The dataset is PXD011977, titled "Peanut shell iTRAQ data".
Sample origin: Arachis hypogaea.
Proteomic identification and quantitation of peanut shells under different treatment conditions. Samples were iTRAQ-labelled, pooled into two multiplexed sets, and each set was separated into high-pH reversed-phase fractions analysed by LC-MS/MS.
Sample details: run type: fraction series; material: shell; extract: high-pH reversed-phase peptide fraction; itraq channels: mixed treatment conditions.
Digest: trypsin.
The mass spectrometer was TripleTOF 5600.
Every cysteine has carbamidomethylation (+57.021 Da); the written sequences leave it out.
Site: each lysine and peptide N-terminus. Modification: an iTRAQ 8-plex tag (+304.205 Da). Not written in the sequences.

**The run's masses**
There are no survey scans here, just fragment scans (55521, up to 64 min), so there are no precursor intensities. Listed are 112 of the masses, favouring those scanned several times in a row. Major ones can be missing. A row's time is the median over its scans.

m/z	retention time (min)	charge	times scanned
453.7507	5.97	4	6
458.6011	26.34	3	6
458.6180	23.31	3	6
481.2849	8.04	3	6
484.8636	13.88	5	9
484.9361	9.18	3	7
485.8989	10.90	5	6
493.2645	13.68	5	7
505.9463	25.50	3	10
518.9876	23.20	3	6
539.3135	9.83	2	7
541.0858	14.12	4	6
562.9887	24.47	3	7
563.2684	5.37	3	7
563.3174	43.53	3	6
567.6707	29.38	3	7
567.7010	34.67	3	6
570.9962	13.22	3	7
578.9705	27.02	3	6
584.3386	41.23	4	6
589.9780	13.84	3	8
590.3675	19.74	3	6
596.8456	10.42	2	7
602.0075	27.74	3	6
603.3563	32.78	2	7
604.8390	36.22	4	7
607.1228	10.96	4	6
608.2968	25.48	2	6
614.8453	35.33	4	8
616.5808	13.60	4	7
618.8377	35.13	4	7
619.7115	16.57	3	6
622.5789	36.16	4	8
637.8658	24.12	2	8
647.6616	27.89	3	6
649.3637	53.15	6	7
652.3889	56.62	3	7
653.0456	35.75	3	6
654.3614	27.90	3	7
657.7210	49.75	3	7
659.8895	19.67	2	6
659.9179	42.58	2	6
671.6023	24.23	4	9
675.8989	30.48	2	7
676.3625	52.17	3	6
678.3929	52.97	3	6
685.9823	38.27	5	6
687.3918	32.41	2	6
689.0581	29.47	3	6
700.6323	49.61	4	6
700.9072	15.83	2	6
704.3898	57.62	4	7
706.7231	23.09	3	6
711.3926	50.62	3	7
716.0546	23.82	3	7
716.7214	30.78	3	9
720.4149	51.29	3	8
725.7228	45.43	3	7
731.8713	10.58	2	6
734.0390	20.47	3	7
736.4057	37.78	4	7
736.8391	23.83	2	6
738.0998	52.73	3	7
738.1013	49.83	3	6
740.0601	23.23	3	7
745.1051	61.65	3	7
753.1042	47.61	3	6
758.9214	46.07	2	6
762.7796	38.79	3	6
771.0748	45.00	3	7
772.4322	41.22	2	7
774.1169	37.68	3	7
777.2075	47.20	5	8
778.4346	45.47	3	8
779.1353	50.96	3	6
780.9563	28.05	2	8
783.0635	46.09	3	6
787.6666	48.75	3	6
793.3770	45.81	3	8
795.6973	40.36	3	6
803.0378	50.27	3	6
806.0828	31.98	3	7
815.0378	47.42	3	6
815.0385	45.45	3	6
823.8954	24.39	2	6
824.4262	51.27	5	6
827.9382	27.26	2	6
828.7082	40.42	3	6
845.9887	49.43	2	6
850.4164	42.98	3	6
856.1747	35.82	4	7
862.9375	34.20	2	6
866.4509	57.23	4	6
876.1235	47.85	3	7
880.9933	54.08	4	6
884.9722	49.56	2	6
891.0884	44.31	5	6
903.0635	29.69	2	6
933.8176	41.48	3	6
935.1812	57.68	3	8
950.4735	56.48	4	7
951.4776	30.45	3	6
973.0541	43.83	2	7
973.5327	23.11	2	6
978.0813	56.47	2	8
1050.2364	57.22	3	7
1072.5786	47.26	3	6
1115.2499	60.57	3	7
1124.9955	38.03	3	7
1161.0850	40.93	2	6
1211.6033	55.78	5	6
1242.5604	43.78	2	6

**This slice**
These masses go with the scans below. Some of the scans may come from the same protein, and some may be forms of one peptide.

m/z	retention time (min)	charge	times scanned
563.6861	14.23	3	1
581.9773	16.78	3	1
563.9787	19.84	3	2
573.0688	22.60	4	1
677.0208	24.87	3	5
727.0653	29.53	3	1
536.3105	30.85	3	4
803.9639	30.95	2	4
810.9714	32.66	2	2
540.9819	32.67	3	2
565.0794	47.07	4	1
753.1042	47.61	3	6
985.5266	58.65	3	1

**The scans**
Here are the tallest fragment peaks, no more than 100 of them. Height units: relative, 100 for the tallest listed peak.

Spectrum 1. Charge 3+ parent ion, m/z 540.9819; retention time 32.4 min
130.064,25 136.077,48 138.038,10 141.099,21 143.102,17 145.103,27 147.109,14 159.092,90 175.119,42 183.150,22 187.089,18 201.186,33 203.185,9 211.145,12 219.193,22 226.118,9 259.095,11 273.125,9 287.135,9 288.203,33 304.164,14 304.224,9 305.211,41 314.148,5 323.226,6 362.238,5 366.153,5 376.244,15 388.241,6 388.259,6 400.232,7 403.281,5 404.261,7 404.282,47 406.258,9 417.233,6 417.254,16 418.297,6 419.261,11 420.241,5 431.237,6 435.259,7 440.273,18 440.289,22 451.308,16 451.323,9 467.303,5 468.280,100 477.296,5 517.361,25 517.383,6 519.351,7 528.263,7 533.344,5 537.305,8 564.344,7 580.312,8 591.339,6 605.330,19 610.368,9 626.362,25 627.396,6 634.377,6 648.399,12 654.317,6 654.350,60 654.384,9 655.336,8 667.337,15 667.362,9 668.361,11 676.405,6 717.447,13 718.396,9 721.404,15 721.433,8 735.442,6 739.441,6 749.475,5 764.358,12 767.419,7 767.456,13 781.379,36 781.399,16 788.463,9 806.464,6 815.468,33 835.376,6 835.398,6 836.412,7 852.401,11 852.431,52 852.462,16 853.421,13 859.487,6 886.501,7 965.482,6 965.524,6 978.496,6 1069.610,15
Peptide call: VLMSAPLTTDLR (prob. 99%)
Interpreted peaks: 175.12 y1 | 288.20 y2 | 305.21 tag ion | 404.28 b1 | 517.36 b2 | 605.33 y5 | 648.40 b3 | 718.40 y6 | 735.44 b4 | 788.46 b5-H2O | 806.46 b5 | 815.47 y7 | 886.50 y8

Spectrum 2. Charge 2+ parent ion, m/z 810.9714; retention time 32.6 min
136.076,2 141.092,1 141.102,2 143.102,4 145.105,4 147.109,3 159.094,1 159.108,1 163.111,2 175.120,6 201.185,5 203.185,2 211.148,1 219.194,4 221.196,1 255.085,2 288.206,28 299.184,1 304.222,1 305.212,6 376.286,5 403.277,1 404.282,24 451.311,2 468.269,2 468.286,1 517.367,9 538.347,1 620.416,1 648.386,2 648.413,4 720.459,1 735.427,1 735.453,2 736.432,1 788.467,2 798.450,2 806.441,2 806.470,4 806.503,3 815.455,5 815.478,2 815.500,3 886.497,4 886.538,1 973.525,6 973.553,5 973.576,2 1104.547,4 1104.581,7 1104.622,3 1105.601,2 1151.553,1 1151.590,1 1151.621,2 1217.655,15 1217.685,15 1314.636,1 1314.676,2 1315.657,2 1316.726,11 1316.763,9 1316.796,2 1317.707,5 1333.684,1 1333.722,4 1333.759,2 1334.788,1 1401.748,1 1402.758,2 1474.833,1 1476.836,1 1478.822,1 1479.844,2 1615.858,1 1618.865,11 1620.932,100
Same neutral mass as scan 1, at another charge and at about the same time. Shared peaks include scan 1's b2, b3, b4, b5, y1, y2, y7 and y8.
Peptide call: VLMSAPLTTDLR (prob. 99%)
Interpreted peaks: 175.12 y1 | 288.21 y2 | 305.21 tag ion | 376.29 a1 | 404.28 b1 | 517.37 b2 | 620.42 a3 | 648.41 b3 | 735.43 b4 | 788.47 b5-H2O | 798.45 y7-NH3 | 806.47 b5 | 815.46 y7 | 886.50 y8 | 973.53 y9 | 1104.58 y10 | 1217.66 y11 | 1333.72 b10 | 1620.93 p

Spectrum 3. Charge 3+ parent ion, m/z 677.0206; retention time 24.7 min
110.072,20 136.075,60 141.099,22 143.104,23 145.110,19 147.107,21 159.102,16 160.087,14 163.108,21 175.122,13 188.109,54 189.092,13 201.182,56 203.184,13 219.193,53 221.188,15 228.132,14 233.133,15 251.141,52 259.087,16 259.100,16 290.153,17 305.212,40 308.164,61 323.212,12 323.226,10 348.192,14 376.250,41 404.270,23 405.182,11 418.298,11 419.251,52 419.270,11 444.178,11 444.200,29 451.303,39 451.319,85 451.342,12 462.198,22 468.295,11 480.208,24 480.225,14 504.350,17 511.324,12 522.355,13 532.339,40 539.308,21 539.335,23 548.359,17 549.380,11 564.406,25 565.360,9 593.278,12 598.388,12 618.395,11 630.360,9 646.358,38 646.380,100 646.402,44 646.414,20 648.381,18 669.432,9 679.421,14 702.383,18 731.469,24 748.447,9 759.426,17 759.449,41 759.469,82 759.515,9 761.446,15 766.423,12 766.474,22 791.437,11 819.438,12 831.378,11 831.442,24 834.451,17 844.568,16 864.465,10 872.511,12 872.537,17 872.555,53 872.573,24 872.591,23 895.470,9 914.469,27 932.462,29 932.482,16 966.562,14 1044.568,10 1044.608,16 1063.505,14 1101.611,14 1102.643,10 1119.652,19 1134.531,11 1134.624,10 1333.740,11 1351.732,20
Peptide call: AYYETMAESDLK (prob. 99%)
Interpreted peaks: 136.08 imm. Y | 305.21 tag ion | 376.25 b1 | 451.32 y1 | 511.32 a2 | 539.31 b2 | 564.41 y2 | 679.42 y3 | 702.38 b3 | 748.45 y4-H2O | 766.47 y4 | 914.47 b5-H2O | 932.46 b5 | 1063.51 b6 | 1134.53 b7

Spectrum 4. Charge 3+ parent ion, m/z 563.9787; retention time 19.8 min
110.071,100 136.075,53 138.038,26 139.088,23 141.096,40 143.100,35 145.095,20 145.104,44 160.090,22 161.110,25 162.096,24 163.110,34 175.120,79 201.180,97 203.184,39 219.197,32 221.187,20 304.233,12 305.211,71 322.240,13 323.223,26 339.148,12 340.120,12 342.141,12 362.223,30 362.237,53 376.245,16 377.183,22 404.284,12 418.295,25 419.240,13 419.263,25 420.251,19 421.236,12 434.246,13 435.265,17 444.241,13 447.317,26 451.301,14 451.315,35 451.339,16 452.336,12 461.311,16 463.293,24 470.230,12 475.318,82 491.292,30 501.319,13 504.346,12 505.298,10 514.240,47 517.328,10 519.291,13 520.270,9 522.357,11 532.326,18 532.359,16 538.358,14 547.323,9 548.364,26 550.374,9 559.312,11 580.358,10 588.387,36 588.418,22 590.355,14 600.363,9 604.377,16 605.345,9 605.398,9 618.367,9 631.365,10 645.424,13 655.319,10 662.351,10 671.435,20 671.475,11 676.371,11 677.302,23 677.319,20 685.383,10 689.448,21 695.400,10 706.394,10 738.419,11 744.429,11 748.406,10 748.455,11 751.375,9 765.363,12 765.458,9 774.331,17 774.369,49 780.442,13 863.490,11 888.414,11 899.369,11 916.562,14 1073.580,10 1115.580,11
Peptide call: GLLTLNPYHSDR (prob. 99%)
Interpreted peaks: 110.07 imm. H | 136.08 imm. Y | 175.12 y1 | 305.21 tag ion | 339.15 y5++ | 362.24 b1 | 377.18 y3 | 447.32 a2 | 475.32 b2 | 514.24 y4 | 671.44 b4-H2O | 677.30 y5 | 689.45 b4 | 916.56 b6

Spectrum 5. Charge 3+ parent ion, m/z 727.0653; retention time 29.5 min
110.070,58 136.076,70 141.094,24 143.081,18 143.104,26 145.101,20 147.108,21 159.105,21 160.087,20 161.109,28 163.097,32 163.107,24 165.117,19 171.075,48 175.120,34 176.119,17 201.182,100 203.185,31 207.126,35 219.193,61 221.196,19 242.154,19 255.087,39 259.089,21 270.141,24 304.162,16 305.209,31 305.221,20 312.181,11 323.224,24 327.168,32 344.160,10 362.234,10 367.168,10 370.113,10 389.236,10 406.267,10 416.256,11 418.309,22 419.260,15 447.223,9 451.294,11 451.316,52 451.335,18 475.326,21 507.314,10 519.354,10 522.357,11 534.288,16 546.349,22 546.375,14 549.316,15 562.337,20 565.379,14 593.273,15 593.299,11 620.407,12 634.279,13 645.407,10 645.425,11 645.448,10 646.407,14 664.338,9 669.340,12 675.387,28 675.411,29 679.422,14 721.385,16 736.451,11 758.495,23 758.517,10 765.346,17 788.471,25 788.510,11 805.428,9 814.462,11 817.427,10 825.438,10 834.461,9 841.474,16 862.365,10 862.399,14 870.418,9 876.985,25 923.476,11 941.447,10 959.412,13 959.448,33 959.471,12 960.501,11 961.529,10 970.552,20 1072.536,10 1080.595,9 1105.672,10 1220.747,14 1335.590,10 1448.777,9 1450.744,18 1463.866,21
Peptide call: GLAEIYEQEYVEK (prob. 90%)
Interpreted peaks: 136.08 imm. Y | 305.21 tag ion | 362.23 b1 | 451.32 y1 | 475.33 b2 | 546.35 b3 | 675.39 b4 | 679.42 y3 | 721.39 p-NH3+++ | 788.47 b5 | 817.43 y10++ | 1080.60 b7

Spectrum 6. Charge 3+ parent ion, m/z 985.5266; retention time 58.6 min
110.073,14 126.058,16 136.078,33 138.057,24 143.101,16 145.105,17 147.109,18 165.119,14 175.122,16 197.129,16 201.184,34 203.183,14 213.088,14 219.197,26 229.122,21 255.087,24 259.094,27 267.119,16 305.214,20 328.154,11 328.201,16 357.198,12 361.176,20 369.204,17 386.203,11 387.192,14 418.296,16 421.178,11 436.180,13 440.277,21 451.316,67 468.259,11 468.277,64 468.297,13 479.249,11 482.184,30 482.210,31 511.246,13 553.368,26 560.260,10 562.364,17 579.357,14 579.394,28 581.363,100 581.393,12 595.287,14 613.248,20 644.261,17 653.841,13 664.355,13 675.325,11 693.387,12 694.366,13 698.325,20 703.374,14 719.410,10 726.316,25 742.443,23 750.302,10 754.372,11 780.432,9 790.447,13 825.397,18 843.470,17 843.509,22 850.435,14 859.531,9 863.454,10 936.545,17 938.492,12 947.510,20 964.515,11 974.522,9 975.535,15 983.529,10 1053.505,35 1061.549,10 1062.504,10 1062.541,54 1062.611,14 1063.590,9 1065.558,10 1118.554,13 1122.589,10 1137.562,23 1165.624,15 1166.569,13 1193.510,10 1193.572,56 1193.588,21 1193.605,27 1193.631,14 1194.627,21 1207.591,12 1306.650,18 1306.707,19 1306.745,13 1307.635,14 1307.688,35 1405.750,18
Peptide call: YLPGPDDMLVLDIAYMTYQK (prob. 99%)
Interpreted peaks: 136.08 imm. Y | 305.21 tag ion | 440.28 a1 | 451.32 y1 | 468.28 b1 | 479.25 y5-NH3++ | 553.37 a2 | 581.36 b2 | 742.44 y3 | 938.49 y13-NH3++ | 947.51 b6 | 974.52 y5 | 1053.51 y15-NH3++ | 1062.54 b7 | 1193.59 b8 | 1306.65 b9 | 1405.75 b10

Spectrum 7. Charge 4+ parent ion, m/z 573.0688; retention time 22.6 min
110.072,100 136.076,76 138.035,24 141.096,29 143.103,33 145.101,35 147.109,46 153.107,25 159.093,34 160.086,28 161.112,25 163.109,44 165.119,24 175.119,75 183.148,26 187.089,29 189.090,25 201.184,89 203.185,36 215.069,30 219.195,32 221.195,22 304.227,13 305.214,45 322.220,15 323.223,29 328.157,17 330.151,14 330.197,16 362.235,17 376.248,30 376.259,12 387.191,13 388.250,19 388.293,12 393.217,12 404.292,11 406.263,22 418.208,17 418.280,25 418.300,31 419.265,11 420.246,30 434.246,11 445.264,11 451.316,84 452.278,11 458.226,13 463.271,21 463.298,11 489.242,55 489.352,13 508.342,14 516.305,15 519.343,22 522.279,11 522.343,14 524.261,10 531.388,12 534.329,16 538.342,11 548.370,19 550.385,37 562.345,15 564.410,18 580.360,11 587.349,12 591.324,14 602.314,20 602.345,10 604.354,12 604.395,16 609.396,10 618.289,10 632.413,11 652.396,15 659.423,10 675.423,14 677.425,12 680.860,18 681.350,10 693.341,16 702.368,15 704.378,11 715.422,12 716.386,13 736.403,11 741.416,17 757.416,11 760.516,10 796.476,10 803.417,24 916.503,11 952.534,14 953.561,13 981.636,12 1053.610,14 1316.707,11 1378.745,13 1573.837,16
Peptide call: TITGFQTHSTPVLLAAGDR (prob. 99%)
Interpreted peaks: 110.07 imm. H | 175.12 y1 | 305.21 tag ion | 406.26 b1 | 418.21 y4 | 489.24 y5 | 519.34 b2 | 602.31 y6 | 677.43 b4 | 680.86 b10-H2O++ | 681.35 b10-NH3++ | 715.42 y7 | 796.48 y8-H2O | 952.53 b6 | 1378.75 b10

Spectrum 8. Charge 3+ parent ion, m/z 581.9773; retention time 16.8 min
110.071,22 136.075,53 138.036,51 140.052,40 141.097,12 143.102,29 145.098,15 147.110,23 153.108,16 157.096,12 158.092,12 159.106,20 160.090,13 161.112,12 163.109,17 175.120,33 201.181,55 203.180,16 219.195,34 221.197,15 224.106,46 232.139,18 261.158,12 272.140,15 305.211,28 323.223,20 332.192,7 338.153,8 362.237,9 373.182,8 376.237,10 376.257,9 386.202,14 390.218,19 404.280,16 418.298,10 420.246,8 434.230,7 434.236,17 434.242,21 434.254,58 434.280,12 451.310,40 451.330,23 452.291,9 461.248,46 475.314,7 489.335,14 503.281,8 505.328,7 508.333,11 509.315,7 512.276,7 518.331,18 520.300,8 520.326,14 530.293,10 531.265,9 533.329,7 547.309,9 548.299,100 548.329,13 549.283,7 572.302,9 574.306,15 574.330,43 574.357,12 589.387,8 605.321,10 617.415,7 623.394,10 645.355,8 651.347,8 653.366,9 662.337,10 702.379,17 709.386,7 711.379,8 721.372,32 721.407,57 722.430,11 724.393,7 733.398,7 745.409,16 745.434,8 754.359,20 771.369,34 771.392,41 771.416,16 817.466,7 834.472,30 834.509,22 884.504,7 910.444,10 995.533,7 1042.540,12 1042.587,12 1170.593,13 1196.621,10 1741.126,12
Peptide call: not identified

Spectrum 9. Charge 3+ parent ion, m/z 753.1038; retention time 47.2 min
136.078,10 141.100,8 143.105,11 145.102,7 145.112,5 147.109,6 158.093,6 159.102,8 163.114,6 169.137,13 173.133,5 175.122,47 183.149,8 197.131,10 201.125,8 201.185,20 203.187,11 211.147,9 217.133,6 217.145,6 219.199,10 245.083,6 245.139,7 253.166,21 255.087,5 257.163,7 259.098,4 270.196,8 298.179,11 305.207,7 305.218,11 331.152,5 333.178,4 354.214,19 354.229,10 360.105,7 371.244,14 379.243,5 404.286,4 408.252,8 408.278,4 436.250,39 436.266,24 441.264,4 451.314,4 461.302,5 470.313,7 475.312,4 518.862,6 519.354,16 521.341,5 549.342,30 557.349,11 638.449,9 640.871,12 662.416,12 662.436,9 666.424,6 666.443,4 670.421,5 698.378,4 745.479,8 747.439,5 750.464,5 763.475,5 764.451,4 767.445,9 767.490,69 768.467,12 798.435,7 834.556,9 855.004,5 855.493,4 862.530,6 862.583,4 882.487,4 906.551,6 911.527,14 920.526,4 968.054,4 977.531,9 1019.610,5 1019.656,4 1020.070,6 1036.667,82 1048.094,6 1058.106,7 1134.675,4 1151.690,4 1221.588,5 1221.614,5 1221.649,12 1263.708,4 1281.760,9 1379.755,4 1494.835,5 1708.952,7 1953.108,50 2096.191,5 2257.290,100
Peptide call: MLLTVDEDLRPLSVPVR (prob. 99%)
Interpreted peaks: 158.09 y1-NH3 | 175.12 y1 | 183.15 int PL-CO | 197.13 int VP | 201.13 int TV | 211.15 int PL | 257.16 y2-NH3 | 298.18 int PLS | 354.21 y3-NH3 | 360.11 int DED | 371.24 y3 | 408.25 a1 | 436.25 b1 | 470.31 y4 | 521.34 a2 | 549.34 b2 | 557.35 y5 | 640.87 y11++ | 662.42 b3 | 670.42 y6 | 698.38 y12++ | 747.44 p-NH3+++ | 750.46 y7-NH3 | 763.48 b4 | 767.49 y7 | 798.44 y14++ | 862.53 b5 | 906.55 y8-NH3 | 911.53 y16++ | 1019.66 y9-NH3 | 1036.67 y9 | 1134.68 y10-NH3 | 1151.69 y10 | 1221.65 b8 | 1263.71 y11-NH3 | 1494.84 y13 | 1708.95 y15 | 2257.29 p

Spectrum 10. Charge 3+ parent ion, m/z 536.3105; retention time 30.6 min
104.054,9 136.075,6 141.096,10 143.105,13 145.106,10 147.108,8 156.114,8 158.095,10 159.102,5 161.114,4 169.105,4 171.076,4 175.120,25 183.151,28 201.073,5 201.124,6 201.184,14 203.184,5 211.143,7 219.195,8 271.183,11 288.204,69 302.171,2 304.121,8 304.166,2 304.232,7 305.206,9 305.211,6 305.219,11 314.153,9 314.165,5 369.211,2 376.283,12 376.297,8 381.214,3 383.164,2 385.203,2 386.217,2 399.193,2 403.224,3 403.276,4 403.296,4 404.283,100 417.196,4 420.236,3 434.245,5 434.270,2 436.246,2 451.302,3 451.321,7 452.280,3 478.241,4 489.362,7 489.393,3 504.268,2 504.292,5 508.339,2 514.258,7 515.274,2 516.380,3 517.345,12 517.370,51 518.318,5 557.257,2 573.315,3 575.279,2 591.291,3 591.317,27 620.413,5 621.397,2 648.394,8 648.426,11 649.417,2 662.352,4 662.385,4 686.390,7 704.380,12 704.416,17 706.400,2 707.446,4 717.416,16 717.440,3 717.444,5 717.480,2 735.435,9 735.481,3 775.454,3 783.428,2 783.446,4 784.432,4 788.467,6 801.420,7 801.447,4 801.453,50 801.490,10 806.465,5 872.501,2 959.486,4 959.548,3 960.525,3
Peptide call: VLMSAPLSTDLR (prob. 99%)
Interpreted peaks: 104.05 imm. M | 158.10 y1-NH3 | 175.12 y1 | 183.15 int PL-CO | 201.12 int LS | 211.14 int PL | 288.20 y2 | 302.17 int LST | 305.21 tag ion | 369.21 int SAPL | 376.28 a1 | 403.22 y3 | 404.28 b1 | 417.20 int LSTD | 489.36 a2 | 504.27 y4 | 517.37 b2 | 591.32 y5 | 620.41 a3 | 648.39 b3 | 686.39 y6-H2O | 704.38 y6 | 707.45 a4 | 717.42 b4-H2O | 735.44 b4 | 783.43 y7-H2O | 784.43 y7-NH3 | 788.47 b5-H2O | 801.45 y7 | 806.47 b5 | 872.50 y8

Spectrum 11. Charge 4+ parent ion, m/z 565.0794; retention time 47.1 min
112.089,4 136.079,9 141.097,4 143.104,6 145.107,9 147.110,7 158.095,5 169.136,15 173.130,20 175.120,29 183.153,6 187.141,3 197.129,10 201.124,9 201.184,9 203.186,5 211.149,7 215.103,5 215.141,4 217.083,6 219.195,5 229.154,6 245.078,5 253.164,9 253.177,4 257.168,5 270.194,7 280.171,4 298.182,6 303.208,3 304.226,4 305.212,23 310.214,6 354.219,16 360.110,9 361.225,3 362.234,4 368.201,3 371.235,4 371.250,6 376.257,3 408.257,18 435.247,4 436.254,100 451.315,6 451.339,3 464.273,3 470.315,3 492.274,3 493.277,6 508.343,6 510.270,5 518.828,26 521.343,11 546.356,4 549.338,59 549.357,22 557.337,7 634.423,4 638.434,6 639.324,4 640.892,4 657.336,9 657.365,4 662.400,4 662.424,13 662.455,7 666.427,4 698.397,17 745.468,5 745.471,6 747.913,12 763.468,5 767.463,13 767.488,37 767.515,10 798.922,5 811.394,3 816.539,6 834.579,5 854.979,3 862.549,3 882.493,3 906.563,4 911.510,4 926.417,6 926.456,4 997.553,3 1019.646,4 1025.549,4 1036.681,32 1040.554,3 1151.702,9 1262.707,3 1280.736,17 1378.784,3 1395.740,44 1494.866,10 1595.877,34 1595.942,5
The same neutral mass as scan 9, at another charge and at about the same time. Recurring here: scan 9's y1, y3, y4, y5, y7, y9, y10 and y16++.
Peptide call: MLLTVDEDLRPLSVPVR (prob. 99%)
Interpreted peaks: 158.10 y1-NH3 | 173.13 int TV-CO | 175.12 y1 | 197.13 int VP | 201.12 int TV | 215.10 int VD | 215.14 int LT | 217.08 int DE-CO | 245.08 int DE | 270.19 int LR | 305.21 tag ion | 354.22 y3-NH3 | 371.24 y3 | 408.26 a1 | 436.25 b1 | 470.32 y4 | 518.83 y9++ | 521.34 a2 | 549.34 b2 | 557.34 y5 | 634.42 a3 | 662.42 b3 | 698.40 y12++ | 745.47 b4-H2O | 747.91 y13++ | 763.47 b4 | 767.49 y7 | 854.98 y15++ | 862.55 b5 | 906.56 y8-NH3 | 911.51 y16++ | 1019.65 y9-NH3 | 1036.68 y9 | 1151.70 y10 | 1262.71 y11-H2O | 1280.74 y11 | 1395.74 y12 | 1595.88 y14

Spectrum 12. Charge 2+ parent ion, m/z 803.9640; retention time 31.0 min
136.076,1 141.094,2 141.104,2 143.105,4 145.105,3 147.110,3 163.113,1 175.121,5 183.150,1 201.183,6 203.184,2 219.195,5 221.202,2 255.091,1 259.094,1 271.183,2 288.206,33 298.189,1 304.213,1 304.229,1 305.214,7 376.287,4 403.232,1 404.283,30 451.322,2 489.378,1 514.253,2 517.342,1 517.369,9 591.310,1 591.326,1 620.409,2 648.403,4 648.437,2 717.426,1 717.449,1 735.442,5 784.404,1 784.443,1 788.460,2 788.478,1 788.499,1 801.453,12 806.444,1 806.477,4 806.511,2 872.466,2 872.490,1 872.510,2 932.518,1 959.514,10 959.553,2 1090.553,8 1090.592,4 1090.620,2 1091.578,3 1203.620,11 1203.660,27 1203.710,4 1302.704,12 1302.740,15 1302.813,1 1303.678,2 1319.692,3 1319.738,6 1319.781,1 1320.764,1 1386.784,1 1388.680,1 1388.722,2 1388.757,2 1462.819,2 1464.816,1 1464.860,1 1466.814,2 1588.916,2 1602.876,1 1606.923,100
The same neutral mass as scan 10, at another charge and at about the same time. Shared peaks include that scan's b4, b5, y1, y2, y3, y5, y7 and y8.
Peptide call: VLMSAPLSTDLR (prob. 99%)
Interpreted peaks: 175.12 y1 | 288.21 y2 | 305.21 tag ion | 376.29 a1 | 403.23 y3 | 404.28 b1 | 489.38 a2 | 514.25 int PLSTD | 517.37 b2 | 591.31 y5 | 620.41 a3 | 648.40 b3 | 717.43 b4-H2O | 735.44 b4 | 788.46 b5-H2O | 801.45 y7 | 806.48 b5 | 872.49 y8 | 959.51 y9 | 1090.55 y10 | 1203.66 y11 | 1319.74 b10 | 1606.92 p

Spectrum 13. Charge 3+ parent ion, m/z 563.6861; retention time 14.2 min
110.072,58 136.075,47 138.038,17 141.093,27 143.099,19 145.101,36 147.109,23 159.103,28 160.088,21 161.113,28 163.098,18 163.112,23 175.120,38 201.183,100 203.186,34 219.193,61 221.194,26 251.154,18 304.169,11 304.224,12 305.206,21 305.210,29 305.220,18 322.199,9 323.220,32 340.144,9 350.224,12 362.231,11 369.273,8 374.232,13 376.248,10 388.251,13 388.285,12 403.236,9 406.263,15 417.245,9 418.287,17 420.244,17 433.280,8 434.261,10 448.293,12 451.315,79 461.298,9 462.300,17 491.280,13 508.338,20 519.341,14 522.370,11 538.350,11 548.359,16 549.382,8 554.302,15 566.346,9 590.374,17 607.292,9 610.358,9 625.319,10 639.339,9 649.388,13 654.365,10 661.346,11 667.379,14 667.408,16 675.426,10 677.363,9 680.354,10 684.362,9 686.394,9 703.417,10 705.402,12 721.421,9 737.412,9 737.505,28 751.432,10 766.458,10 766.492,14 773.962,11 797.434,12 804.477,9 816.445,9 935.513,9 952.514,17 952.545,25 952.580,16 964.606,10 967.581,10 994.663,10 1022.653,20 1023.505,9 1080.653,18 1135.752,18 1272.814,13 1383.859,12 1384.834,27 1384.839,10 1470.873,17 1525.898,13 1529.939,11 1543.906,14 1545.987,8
Peptide call: KWVIHIER (prob. 99%)
Interpreted peaks: 110.07 imm. H | 175.12 y1 | 305.21 tag ion | 417.25 y3 | 462.30 b2++ | 554.30 y4 | 649.39 y5-H2O | 667.38 y5 | 737.51 b1 | 766.46 y6 | 935.51 y7-NH3 | 952.55 y7 | 994.66 a3 | 1022.65 b3 | 1135.75 b4 | 1272.81 b5

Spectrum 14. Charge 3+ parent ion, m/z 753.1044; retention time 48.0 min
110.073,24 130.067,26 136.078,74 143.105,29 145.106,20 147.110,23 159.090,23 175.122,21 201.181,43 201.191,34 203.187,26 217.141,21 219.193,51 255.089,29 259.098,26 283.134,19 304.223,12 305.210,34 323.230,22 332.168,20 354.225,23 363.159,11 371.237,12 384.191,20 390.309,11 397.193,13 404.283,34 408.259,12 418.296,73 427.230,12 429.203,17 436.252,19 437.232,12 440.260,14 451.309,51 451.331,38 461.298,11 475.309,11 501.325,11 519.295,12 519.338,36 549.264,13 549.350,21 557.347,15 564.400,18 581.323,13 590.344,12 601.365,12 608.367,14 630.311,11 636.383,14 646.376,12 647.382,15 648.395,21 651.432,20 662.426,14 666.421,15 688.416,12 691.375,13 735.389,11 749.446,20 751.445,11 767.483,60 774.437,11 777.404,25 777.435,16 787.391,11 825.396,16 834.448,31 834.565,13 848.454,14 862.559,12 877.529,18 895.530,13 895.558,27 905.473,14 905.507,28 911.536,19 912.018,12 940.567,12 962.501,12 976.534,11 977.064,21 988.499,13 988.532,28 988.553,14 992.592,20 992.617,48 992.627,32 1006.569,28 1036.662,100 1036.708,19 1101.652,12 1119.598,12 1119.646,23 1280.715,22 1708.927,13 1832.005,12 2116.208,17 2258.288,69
The same precursor as scan 9. The peaks in common include that scan's b3, y1, y3, y5, y7, y9, y15 and y16++.
Peptide call: MLLTVDEDLRPLSVPVR (prob. 90%)
Interpreted peaks: 175.12 y1 | 371.24 y3 | 408.26 a1 | 436.25 b1 | 557.35 y5 | 662.43 b3 | 767.48 y7 | 911.54 y16++ | 1036.66 y9 | 1280.72 y11 | 1708.93 y15

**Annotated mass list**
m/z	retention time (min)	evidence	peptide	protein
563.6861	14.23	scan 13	KWVIHIER	Putative L24 ribosomal protein (B4UWB3)
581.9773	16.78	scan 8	not assigned	-
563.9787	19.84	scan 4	GLLTLNPYHSDR	26S proteasome non-ATPase regulatory subunit 2 homolog (A0A445E060)
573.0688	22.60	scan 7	TITGFQTHSTPVLLAAGDR	26S proteasome non-ATPase regulatory subunit 2 homolog (A0A445E060)
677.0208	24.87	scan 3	AYYETMAESDLK	26S proteasome non-ATPase regulatory subunit 2 homolog (A0A445E060)
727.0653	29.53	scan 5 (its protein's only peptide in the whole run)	GLAEIYEQEYVEK	U3 small nucleolar ribonucleoprotein protein MPP10 (A0A445AU21) (rests on one peptide)
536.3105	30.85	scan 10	VLMSAPLSTDLR	a variant or close relative of Putative L24 ribosomal protein (B4UWB3)
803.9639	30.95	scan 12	VLMSAPLSTDLR	a variant or close relative of Putative L24 ribosomal protein (B4UWB3)
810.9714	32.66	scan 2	VLMSAPLTTDLR	Putative L24 ribosomal protein (B4UWB3)
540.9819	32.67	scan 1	VLMSAPLTTDLR	Putative L24 ribosomal protein (B4UWB3)
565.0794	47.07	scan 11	MLLTVDEDLRPLSVPVR	26S proteasome non-ATPase regulatory subunit 2 homolog (A0A445E060)
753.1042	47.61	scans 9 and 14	MLLTVDEDLRPLSVPVR	26S proteasome non-ATPase regulatory subunit 2 homolog (A0A445E060)
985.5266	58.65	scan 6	YLPGPDDMLVLDIAYMTYQK	26S proteasome non-ATPase regulatory subunit 2 homolog (A0A445E060)

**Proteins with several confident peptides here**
- Scans 1, 2, 10, 12 and 13: 3 peptides of Putative L24 ribosomal protein (Ahy_Scaffold1g107000, B4UWB3) or of its close relatives.
- Scans 3, 4, 6, 7, 9, 11 and 14: 5 peptides of 26S proteasome non-ATPase regulatory subunit 2 homolog (Ahy_A03g015199, A0A445E060). These scans cover residues 99-110, 231-250, 754-765, 809-825 and 841-859 of its 889 residues.